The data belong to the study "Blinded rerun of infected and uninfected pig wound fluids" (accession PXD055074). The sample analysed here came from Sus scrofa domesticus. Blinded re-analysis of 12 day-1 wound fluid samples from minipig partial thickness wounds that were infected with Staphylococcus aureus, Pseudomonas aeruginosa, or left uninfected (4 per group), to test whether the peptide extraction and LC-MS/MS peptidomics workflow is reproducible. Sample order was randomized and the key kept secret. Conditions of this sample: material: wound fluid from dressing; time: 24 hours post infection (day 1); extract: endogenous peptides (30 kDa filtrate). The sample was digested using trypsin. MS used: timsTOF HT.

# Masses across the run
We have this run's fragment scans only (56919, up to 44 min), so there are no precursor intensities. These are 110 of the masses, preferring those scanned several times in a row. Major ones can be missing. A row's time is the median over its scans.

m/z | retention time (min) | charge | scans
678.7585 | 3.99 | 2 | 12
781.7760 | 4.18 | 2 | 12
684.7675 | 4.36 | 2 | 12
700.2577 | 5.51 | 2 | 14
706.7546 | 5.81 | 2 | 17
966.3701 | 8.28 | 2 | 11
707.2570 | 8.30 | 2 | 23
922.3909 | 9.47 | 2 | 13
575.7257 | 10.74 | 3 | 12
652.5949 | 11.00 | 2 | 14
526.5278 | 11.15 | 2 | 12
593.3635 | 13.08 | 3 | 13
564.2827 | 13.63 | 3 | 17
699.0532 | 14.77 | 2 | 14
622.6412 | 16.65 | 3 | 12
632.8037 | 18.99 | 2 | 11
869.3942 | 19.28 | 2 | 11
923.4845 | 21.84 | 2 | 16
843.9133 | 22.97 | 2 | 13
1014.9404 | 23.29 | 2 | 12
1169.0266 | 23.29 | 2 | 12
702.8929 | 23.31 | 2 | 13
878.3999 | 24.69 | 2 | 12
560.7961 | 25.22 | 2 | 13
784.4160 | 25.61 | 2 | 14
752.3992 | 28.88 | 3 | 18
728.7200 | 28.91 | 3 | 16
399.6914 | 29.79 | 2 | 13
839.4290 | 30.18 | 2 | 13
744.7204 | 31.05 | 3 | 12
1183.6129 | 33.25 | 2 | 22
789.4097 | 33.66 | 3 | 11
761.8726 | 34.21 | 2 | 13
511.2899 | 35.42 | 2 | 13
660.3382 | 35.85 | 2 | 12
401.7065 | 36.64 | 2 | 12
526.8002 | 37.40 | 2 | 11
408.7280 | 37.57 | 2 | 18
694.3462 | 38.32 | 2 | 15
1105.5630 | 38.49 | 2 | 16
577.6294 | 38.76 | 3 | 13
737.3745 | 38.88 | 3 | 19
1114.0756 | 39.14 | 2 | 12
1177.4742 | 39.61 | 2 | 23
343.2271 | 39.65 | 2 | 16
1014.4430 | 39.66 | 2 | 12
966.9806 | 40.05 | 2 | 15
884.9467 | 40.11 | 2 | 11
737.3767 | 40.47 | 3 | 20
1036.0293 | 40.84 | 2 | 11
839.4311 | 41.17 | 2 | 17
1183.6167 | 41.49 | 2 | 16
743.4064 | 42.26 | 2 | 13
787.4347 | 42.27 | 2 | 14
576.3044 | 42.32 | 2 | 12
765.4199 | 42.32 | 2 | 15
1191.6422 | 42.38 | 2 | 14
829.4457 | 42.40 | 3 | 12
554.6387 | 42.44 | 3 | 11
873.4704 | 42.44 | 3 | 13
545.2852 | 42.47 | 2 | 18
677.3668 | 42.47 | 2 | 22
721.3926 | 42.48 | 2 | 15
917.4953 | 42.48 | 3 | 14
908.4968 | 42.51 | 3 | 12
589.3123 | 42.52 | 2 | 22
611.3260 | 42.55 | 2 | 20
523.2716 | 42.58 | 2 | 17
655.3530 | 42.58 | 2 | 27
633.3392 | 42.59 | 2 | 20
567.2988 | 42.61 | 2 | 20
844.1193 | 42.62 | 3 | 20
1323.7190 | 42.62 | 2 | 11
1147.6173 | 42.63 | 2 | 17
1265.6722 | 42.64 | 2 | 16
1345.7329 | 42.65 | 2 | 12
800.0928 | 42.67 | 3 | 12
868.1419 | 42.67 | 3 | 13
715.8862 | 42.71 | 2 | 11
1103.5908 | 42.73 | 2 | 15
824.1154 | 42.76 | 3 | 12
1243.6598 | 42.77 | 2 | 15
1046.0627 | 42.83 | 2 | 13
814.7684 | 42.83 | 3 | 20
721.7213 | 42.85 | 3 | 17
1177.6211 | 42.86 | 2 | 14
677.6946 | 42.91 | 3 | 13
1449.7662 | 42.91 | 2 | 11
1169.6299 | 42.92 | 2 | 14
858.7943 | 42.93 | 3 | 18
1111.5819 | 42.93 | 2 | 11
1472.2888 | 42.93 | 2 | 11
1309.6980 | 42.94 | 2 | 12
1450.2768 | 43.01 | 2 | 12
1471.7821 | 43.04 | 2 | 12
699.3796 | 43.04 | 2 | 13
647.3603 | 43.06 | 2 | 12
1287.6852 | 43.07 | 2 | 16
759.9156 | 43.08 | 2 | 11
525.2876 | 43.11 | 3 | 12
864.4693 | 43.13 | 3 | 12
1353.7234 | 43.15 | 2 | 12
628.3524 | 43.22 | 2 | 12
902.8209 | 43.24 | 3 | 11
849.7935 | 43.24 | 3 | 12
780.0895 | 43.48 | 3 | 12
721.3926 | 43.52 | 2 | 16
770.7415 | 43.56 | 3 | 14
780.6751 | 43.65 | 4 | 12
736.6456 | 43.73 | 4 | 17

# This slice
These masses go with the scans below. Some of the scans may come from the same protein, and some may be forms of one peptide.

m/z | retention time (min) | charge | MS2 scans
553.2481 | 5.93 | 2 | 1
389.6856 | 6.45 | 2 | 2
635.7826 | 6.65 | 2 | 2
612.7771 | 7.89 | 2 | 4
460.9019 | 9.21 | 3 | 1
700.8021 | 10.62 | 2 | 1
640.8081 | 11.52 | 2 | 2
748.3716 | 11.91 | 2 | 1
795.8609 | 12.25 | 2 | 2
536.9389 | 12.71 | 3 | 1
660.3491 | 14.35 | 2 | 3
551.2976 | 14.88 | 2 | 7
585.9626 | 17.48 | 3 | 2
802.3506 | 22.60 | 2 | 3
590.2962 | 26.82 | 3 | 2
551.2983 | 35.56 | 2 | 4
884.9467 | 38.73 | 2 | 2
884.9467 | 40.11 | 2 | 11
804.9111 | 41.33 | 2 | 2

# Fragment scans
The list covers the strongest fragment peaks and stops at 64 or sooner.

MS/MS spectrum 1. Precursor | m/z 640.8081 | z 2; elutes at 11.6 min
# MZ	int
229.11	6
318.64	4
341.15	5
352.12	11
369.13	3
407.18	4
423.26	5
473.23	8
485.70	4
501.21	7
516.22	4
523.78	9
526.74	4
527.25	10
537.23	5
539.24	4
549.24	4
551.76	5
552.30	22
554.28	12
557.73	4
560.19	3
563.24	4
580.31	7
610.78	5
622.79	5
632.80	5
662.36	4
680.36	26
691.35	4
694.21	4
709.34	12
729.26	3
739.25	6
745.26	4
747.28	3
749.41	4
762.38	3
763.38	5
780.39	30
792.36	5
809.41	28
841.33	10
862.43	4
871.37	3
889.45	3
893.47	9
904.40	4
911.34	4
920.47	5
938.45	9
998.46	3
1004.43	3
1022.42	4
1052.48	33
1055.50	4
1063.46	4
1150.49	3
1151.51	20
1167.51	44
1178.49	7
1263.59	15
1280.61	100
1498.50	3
Marked peaks:
b2	229.11
y3	423.26
y8++	526.74
y4	552.30
y5	680.36
y6	809.41
y8	1052.48
y9-NH3	1150.49
y9	1167.51
Candidates:
1) IDNEEQEYIK: almost certain, 99%

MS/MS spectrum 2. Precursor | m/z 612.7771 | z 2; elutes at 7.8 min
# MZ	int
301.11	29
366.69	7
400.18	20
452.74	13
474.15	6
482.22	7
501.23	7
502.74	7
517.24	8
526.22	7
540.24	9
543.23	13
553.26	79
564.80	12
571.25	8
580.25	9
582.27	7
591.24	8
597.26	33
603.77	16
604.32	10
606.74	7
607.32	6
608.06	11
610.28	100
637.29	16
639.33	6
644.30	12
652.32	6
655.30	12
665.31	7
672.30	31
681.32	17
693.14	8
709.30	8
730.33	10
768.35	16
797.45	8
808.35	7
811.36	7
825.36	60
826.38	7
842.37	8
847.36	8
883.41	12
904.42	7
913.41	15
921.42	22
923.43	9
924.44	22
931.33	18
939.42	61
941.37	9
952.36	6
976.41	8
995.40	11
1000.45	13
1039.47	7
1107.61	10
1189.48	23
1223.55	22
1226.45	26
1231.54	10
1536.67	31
Marked peaks:
b5	400.18
internal PGSQF	517.24
b7-H2O	526.22
y5	553.26
prec-H2O++	603.77
a8	644.30
b8	672.30
y6	681.32
y7	768.35
y8-NH3	808.35
y8	825.36
y9-H2O	904.42
Candidates:
1) SASGPGSQFASTQ: about even, 60%
2) something unlisted: about even, 40%

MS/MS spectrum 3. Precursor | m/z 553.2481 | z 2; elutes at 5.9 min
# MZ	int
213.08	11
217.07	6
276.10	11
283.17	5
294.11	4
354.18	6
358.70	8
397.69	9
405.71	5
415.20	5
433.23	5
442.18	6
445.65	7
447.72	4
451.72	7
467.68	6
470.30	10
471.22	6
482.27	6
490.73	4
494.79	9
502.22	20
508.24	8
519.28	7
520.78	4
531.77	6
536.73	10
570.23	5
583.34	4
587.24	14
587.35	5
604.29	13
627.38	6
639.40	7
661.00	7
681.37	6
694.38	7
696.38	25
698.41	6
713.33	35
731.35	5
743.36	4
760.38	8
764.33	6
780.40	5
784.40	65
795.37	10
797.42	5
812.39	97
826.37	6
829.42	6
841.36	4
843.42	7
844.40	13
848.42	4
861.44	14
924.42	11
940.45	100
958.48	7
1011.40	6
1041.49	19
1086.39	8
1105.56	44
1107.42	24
Marked peaks:
y2	294.11
b7-H2O++	397.69
b4	502.22
y5-NH3	587.24
y5	604.29
y6-CH4SO	696.38
b6	713.33
y6-NH3	743.36
y6	760.38
b7-NH3	795.37
y7-CH4SO	797.42
b7	812.39
y7-H2O	843.42
y7-NH3	844.40
y7	861.44
b8	940.45
Candidates:
1) DETRPNVQM(ox): almost certain, 99%

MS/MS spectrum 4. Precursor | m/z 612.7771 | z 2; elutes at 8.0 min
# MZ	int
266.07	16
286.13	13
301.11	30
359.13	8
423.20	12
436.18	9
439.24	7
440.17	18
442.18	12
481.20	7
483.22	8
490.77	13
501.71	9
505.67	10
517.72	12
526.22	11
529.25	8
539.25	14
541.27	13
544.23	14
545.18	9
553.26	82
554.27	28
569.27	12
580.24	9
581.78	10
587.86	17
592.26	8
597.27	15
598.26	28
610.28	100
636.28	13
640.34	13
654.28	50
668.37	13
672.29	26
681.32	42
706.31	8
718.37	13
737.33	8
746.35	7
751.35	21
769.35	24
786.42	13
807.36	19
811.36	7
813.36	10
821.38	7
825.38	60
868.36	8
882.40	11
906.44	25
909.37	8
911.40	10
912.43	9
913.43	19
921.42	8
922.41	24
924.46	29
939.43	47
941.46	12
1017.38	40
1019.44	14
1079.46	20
Marked peaks:
b7-H2O	526.22
b7	544.23
y5	553.26
b8-H2O	654.28
b8	672.29
y6	681.32
y8-H2O	807.36
y8	825.38
Candidates:
1) SASGPGSQFASTQ: about even, 50%
2) something unlisted: about even, 50%

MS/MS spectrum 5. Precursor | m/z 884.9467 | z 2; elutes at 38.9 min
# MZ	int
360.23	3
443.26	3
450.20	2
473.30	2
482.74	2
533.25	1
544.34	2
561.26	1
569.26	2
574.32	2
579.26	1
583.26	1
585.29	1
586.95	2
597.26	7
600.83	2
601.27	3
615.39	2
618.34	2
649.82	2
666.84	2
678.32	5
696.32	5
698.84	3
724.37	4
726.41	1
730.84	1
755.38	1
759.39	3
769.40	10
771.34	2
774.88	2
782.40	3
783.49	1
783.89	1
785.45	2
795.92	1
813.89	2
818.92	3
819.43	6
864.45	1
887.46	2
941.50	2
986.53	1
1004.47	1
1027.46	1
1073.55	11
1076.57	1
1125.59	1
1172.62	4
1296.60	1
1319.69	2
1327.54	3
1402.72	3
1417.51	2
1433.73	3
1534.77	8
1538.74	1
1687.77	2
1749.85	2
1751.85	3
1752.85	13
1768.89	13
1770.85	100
Marked peaks:
b4	450.20
y4	473.30
y5	544.34
b5-H2O	579.26
b5	597.26
y6	615.39
b6-H2O	678.32
b6	696.32
y13++	724.37
y7-NH3	726.41
y14-NH3++	759.39
b15++	818.92
b15++ 13C	819.43
y9	986.53
y10	1073.55
y11	1172.62
b12	1296.60
y12	1319.69
y14	1534.77
Candidates:
1) SFSQFVSENQAALKVN: almost certain, 99%

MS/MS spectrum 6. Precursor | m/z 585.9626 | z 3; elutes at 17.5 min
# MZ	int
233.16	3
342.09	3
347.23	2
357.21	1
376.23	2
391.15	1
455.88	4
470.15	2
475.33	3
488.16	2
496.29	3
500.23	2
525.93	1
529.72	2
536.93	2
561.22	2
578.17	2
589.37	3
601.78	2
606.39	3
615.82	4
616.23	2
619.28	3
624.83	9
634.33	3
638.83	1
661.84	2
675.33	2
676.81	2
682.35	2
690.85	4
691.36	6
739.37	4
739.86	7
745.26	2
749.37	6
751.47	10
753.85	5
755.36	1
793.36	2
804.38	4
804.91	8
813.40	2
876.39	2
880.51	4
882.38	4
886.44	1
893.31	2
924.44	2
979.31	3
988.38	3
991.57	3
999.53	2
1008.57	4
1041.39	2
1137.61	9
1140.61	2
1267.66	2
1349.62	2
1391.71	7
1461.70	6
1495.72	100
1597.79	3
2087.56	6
Marked peaks:
y3	347.23
y6++	376.23
y4	475.33
b5	619.28
y10-H2O++	624.83
y11-NH3++	682.35
y11++	690.85
y12-H2O++	739.37
y12-NH3++	739.86
y6	751.47
y13++	804.91
b7	876.39
y7	880.51
b8-NH3	988.38
y8	1008.57
y9	1137.61
y12	1495.72
Candidates:
1) FIDNEEQEYIKTVK: almost certain, 99%

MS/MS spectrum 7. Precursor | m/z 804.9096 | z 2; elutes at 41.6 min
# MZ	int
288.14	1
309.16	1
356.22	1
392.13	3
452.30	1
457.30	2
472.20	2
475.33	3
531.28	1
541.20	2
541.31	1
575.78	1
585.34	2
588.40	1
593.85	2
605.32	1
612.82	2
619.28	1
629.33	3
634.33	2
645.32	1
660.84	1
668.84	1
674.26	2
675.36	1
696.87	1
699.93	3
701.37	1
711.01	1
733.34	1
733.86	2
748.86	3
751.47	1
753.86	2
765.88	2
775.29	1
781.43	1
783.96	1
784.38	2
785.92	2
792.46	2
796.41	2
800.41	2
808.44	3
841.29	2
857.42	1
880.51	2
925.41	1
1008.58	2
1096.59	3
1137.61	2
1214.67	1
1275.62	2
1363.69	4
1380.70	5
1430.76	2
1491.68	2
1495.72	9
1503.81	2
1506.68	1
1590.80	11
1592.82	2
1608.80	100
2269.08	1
Against scan 6, this peptide measures about 147.06 Da lighter. Shared peaks include scan 6's y4, y6, y7, y8, y9 and y12.
Marked peaks:
b4	472.20
y4	475.33
y5	588.40
y6	751.47
prec-NH3++	796.41
y7	880.51
y8	1008.58
y9	1137.61
y11-NH3	1363.69
y11	1380.70
y12	1495.72
prec	1608.80
Candidates:
1) IDNEEQEYIKTVK: highly likely, 90%

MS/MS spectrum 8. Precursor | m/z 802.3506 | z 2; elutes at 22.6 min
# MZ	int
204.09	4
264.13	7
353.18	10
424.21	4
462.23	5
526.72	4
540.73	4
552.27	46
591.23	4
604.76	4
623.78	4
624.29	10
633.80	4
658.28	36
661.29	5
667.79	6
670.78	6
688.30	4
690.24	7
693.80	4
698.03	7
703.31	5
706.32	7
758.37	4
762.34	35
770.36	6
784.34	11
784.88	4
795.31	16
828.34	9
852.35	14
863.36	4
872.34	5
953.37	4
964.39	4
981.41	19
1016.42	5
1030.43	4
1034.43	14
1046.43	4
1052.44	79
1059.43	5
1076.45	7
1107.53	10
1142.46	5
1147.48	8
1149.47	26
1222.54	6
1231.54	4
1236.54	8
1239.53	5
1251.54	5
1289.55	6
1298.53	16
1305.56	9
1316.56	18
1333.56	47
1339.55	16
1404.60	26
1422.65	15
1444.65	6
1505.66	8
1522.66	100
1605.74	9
Marked peaks:
b5	462.23
y5	552.27
b7-NH3	688.30
b8	852.35
b9	981.41
b10-H2O	1034.43
b10	1052.44
y10	1142.46
b11	1149.47
y11	1289.55
b13-H2O	1333.56
b14-H2O	1404.60
b14	1422.65
Candidates:
1) SAVGFNEM(ox)EAPTTAY: almost certain, 99%

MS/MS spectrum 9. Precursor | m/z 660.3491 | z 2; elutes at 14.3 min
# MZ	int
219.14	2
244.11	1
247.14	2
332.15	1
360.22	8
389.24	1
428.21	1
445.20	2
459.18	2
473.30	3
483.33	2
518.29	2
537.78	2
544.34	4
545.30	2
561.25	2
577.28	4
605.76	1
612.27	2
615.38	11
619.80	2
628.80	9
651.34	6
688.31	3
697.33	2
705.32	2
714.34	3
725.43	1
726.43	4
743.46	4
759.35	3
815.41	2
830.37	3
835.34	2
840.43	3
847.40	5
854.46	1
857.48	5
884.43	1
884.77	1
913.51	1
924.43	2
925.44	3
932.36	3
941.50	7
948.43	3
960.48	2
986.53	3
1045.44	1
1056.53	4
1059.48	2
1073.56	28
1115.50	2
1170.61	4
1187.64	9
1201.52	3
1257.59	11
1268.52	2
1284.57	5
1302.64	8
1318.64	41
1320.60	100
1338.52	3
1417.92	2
Against scan 5, this peptide measures about 449.20 Da lighter. The peaks in common include scan 5's y4, y5, y6, y9 and y10. Moved by the same mass: scan 5's b12 to 847.40 (b8 here).
Marked peaks:
y3	360.22
b4-H2O	445.20
internal SENQ	459.18
y4	473.30
y5	544.34
y6	615.38
prec-H2O++	651.34
b6	705.32
b8-NH3	830.37
b8	847.40
y8	857.48
b9	960.48
y9	986.53
y10-NH3	1056.53
y10	1073.56
b11-NH3	1170.61
b11	1187.64
Candidates:
1) FVSENQAALKVN: almost certain, 99%

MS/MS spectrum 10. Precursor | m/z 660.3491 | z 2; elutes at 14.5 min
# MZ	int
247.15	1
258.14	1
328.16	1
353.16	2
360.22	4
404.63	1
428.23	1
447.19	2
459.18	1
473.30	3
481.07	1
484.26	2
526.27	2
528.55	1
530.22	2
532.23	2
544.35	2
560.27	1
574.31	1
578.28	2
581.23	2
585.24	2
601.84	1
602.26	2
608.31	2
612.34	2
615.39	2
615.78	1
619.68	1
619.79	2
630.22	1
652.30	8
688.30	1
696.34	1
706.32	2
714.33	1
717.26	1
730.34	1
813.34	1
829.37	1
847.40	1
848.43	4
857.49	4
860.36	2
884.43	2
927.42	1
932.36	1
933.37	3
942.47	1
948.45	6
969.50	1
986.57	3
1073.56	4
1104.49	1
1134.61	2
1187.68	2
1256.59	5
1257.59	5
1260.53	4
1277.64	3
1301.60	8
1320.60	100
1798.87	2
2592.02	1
The same precursor as scan 9 and at about the same time. Recurring here: that scan's b8, y3, y4, y5, y6, y8 and y10.
Marked peaks:
y3	360.22
y4	473.30
y5	544.35
y6	615.39
b6-NH3	688.30
b8-H2O	829.37
b8	847.40
y8	857.49
b9-H2O	942.47
y9-NH3	969.50
y10	1073.56
Candidates:
1) FVSENQAALKVN: highly likely, 90%

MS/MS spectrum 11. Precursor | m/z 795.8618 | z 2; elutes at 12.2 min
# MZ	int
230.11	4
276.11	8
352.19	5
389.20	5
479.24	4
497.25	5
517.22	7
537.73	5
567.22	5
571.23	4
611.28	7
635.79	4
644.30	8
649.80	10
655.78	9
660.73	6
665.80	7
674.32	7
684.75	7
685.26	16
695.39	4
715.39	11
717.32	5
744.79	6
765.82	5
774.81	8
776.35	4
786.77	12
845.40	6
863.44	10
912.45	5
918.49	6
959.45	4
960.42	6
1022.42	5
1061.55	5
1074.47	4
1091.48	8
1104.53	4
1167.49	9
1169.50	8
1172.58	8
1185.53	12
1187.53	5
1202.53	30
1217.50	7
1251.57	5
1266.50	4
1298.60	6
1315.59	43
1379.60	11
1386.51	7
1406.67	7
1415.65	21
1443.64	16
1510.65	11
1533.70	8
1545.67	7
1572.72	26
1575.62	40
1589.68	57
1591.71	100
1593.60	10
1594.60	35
Marked peaks:
y3	389.20
b4-H2O	479.24
b4	497.25
b9++	537.73
b5	611.28
b11-NH3++	649.80
y11-NH3++	665.80
y11++	674.32
b7	845.40
b8	960.42
b9	1074.47
b10	1202.53
b11-NH3	1298.60
b11	1315.59
b12	1443.64
Candidates:
1) ENPRNFSDNQLQE: almost certain, 99%

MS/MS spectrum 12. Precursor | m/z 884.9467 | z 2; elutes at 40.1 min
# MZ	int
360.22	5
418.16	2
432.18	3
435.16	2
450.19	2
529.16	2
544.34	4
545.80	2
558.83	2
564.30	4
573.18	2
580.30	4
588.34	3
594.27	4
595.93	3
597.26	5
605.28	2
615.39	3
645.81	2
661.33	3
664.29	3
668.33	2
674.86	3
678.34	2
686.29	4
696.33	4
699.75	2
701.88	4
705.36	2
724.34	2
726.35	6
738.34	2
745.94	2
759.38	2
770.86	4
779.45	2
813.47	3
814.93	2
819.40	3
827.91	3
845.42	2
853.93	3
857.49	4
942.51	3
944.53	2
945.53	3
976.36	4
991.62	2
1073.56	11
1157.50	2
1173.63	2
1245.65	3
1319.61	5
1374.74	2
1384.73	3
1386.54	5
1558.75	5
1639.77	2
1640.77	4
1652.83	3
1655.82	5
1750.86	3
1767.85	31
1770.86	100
The same precursor as scan 5. The peaks in common include that scan's b4, b5, b6, y5, y6 and y10.
Marked peaks:
y3	360.22
b4-H2O	432.18
b4	450.19
y5	544.34
b5	597.26
y6	615.39
b6	696.33
y14-NH3++	759.38
y8	857.49
y10	1073.56
Candidates:
1) SFSQFVSENQAALKVN: highly likely, 90%

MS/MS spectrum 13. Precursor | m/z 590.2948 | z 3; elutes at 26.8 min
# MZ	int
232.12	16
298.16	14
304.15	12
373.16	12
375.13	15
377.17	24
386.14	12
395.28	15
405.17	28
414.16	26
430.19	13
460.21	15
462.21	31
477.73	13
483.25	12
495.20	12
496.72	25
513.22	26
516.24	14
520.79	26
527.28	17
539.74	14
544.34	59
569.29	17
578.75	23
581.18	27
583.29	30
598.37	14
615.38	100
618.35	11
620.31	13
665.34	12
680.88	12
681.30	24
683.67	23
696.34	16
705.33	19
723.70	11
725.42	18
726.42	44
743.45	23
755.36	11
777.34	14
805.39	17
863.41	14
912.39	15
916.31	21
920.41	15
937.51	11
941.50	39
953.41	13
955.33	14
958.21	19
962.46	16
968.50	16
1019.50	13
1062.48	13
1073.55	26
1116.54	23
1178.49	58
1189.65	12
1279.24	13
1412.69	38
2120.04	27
The same neutral mass as scan 5, at another charge, but 12 min earlier. Recurring here: scan 5's b6, y5, y6 and y10.
Marked peaks:
internal VSEN	430.19
y13+++	483.25
y5	544.34
y6	615.38
b6	696.34
y10	1073.55
Candidates:
1) SFSQFVSENQAALKVN: highly likely, 90%

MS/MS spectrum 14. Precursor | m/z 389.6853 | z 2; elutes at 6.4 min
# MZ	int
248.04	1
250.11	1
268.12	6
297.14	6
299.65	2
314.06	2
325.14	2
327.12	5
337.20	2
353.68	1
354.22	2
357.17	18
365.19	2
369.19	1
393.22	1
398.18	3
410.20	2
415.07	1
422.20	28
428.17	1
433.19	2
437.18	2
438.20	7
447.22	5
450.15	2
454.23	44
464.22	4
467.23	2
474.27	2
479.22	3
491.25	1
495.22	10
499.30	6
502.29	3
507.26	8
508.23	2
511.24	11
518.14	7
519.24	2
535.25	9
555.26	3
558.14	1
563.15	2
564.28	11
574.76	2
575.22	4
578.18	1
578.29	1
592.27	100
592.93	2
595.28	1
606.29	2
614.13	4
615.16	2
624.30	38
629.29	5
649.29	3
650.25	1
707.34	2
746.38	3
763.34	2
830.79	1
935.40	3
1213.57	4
Marked peaks: nothing assigned
Candidates: no peptide assigned

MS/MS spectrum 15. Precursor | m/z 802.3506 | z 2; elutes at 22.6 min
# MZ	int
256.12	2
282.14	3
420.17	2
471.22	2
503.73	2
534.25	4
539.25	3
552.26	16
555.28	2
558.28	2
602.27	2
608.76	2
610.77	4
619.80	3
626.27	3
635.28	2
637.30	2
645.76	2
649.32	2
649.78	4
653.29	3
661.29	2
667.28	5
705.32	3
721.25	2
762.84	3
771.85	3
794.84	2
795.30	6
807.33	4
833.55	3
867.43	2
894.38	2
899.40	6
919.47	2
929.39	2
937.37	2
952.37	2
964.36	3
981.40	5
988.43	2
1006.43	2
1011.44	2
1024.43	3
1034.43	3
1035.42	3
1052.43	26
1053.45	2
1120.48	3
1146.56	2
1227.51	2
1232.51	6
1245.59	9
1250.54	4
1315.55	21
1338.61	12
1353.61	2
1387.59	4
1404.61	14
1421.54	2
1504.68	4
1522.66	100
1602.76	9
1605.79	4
Same precursor as scan 8 and at about the same time. The peaks in common include scan 8's b9, b10 and y5.
Marked peaks:
y5-H2O	534.25
y5	552.26
b7	705.32
b9-NH3	964.36
b9	981.40
b10-CH4SO	988.43
b10-H2O	1034.43
b10-NH3	1035.42
b10	1052.43
b12-H2O	1232.51
b12	1250.54
b14-H2O	1404.61
Candidates:
1) SAVGFNEM(ox)EAPTTAY: highly likely, 85%
2) something unlisted: less likely, 15%

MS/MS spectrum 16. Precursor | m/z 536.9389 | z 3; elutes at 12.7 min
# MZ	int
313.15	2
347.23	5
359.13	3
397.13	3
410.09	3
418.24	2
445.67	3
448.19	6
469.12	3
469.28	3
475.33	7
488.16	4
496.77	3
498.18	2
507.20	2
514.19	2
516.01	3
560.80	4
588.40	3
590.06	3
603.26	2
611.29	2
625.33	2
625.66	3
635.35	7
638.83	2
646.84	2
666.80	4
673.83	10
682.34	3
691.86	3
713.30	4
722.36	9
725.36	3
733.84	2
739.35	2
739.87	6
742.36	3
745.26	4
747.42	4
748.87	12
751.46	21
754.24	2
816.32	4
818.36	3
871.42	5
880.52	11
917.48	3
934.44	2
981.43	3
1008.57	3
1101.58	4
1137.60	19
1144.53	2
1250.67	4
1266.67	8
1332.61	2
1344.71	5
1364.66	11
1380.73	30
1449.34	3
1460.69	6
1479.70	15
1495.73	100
Same neutral mass as scan 7, at another charge, but 29 min earlier. Recurring here: scan 7's y4, y5, y6, y7, y8, y9 and y12.
Marked peaks:
y3	347.23
y4	475.33
internal DNEE	488.16
y9-NH3++	560.80
y5	588.40
y10-NH3++	625.33
y11-NH3++	682.34
y12-H2O++	739.35
y6	751.46
y7	880.52
y8	1008.57
y9	1137.60
y10	1266.67
y12	1495.73
Candidates:
1) IDNEEQEYIKTVK: almost certain, 99%

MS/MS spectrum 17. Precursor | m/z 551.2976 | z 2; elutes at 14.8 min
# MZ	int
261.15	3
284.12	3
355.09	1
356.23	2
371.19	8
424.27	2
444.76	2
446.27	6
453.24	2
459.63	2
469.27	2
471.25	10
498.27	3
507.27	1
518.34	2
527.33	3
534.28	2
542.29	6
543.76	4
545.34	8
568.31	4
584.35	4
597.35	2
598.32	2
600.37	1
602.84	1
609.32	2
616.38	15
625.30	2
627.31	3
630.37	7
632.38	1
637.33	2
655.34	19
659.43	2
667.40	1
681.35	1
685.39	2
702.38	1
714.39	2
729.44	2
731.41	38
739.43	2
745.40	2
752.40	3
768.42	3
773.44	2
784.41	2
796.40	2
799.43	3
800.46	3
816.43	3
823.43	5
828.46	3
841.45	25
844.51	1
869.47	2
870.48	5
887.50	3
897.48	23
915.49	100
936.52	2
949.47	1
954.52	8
Marked peaks:
internal ADP	284.12
y4	371.19
b4	446.27
b10-NH3++	498.27
b5-H2O	527.33
prec-H2O++	542.29
b5	545.34
b6	616.38
b7-NH3	714.39
b7	731.41
y8	784.41
a8	800.46
y9-H2O	823.43
b8	828.46
y9	841.45
a9	887.50
b9-H2O	897.48
b9	915.49
y10-H2O	936.52
y10	954.52
Candidates:
1) FLGKVADPSPA: almost certain, 99%

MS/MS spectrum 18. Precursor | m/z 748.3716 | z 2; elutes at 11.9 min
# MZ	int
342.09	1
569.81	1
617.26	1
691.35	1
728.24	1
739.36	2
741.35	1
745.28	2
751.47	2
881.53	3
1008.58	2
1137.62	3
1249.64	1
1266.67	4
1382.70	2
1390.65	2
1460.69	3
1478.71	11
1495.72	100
Relative to scan 16, this peptide measures about 113.07 Da lighter. The peaks in common include scan 16's y6, y8, y9 and y10.
Marked peaks:
b3-NH3	342.09
b10-NH3++	617.26
b6-NH3	728.24
prec-H2O++	739.36
b6	745.28
y6	751.47
y8	1008.58
y9	1137.62
y10-NH3	1249.64
y10	1266.67
prec	1495.72
Candidates:
1) DNEEQEYIKTVK: highly likely, 90%

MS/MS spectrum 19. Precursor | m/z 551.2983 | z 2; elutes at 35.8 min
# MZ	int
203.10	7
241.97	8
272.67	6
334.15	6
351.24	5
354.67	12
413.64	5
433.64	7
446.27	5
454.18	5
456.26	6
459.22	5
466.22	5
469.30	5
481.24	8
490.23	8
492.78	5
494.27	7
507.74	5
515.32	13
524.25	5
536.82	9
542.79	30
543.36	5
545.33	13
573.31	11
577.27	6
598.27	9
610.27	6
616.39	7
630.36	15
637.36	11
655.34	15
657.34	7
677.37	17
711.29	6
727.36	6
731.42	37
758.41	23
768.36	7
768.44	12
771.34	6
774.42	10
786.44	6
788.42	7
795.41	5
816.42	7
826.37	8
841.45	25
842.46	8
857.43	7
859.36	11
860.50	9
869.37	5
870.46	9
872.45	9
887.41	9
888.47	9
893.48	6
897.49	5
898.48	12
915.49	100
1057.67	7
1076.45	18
The same precursor as scan 17, but 21 min later. The peaks in common include scan 17's b4, b5, b6, b7, b9 and y9.
Marked peaks:
b4	446.27
prec-NH3++	542.79
b5	545.33
b6	616.39
b7	731.42
y9	841.45
b9-H2O	897.49
b9-NH3	898.48
b9	915.49
Candidates:
1) FLGKVADPSPA: almost certain, 99%

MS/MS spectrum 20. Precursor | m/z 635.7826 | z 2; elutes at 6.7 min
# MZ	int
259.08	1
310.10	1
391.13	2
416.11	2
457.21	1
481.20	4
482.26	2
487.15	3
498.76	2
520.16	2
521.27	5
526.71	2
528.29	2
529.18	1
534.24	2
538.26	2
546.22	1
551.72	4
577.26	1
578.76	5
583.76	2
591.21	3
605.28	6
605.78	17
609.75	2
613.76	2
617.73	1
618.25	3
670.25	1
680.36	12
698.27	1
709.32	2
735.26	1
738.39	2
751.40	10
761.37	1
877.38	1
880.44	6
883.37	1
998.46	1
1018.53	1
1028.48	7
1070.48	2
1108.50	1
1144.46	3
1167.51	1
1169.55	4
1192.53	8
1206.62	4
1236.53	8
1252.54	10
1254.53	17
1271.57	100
Marked peaks:
b3	391.13
y4	482.26
b4	520.16
y10++	578.76
b5	591.21
b6-H2O	670.25
y6	680.36
y7	751.40
y8	880.44
Candidates:
1) NEM(ox)EAPTTAYK: more likely than not, 75%
2) something unlisted: less likely, 25%

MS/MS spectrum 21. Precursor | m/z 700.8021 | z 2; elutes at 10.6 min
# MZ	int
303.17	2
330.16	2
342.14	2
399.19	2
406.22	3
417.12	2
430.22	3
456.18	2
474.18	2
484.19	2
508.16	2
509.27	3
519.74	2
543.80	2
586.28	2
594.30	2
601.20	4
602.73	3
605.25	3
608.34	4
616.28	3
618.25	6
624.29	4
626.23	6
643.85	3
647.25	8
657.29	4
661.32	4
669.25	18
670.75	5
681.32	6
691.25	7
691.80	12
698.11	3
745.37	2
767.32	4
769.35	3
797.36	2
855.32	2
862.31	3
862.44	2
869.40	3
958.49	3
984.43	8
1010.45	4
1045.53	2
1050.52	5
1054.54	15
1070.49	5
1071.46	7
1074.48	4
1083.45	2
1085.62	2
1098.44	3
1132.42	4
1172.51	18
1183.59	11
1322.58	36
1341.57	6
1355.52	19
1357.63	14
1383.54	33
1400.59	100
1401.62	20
Marked peaks:
b4-H2O	399.19
y4	509.27
y5	624.29
y6	681.32
prec-H2O++	691.80
y8	869.40
y9	984.43
y10	1071.46
y11	1172.51
Candidates:
1) DITSDTSGDYQKA: highly likely, 90%

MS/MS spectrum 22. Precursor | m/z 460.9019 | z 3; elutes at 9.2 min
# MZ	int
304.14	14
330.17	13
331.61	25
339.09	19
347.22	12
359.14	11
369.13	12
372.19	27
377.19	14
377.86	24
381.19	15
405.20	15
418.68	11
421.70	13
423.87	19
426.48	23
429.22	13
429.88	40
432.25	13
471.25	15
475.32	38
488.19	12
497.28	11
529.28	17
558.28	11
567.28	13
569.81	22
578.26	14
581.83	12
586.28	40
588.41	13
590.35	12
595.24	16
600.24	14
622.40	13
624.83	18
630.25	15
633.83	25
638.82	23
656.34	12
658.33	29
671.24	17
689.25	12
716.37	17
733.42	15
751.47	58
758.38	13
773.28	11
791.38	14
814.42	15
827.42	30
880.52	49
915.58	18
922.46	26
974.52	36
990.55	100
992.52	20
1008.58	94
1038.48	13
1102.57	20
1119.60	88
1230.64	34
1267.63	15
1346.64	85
Against scan 16, the neutral mass is about 228.11 Da lighter. The peaks in common include scan 16's y3, y4, y5, y6, y7 and y8.
Marked peaks:
y3	347.22
y7-NH3++	432.25
y4	475.32
y5	588.41
y10-H2O++	624.83
b5	630.25
y10++	633.83
y6	751.47
y7	880.52
y8-H2O	990.55
y8	1008.58
y9-H2O	1119.60
Candidates:
1) NEEQEYIKTVK: almost certain, 99%

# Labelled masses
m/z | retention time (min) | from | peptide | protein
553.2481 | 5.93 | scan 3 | DETRPNVQM(ox) | NmrA-like family domain-containing protein 1 (A0A8D1A0W0)
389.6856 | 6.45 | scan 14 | unassigned | -
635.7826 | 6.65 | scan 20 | NEM(ox)EAPTTAYK (uncertain) | Hematopoietic lineage cell-specific protein (A0A8D1CIQ0), if the peptide is right
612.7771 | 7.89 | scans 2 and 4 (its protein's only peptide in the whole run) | SASGPGSQFASTQ (uncertain) | Cytochrome P450 4A11 (A0A4X1W4Y1), if the peptide is right (rests on one peptide)
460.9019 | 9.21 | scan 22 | NEEQEYIKTVK | ANXA1
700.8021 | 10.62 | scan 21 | DITSDTSGDYQKA | ANXA1
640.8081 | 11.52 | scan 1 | IDNEEQEYIK | ANXA1
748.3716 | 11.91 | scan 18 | DNEEQEYIKTVK | ANXA1
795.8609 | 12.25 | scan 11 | ENPRNFSDNQLQE | TAGLN2
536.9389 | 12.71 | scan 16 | IDNEEQEYIKTVK | ANXA1
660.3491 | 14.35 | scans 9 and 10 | FVSENQAALKVN | NmrA-like family domain-containing protein 1 (A0A8D1A0W0)
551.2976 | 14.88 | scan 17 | FLGKVADPSPA | Serpin domain-containing protein (F1SCC9)
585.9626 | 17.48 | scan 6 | FIDNEEQEYIKTVK | ANXA1
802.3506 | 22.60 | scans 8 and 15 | SAVGFNEM(ox)EAPTTAY | Hematopoietic lineage cell-specific protein (A0A8D1CIQ0)
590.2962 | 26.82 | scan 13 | SFSQFVSENQAALKVN | NmrA-like family domain-containing protein 1 (A0A8D1A0W0)
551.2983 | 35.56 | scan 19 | FLGKVADPSPA | Serpin domain-containing protein (F1SCC9)
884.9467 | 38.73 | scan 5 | SFSQFVSENQAALKVN | NmrA-like family domain-containing protein 1 (A0A8D1A0W0)
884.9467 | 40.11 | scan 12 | SFSQFVSENQAALKVN | NmrA-like family domain-containing protein 1 (A0A8D1A0W0)
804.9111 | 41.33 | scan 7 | IDNEEQEYIKTVK | ANXA1

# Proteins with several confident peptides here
- Scans 1, 6, 7, 16, 18, 21 and 22: 6 peptides of Annexin A1 (ANXA1, P19619). These scans cover residues 13-26 and 167-179 of its 346 residues.
- Scans 3, 5, 9, 10, 12 and 13: 3 peptides of NmrA-like family domain-containing protein 1 (LOC110256379, A0A8D1A0W0). These scans cover residues 38-46 and 284-299 of its 299 residues.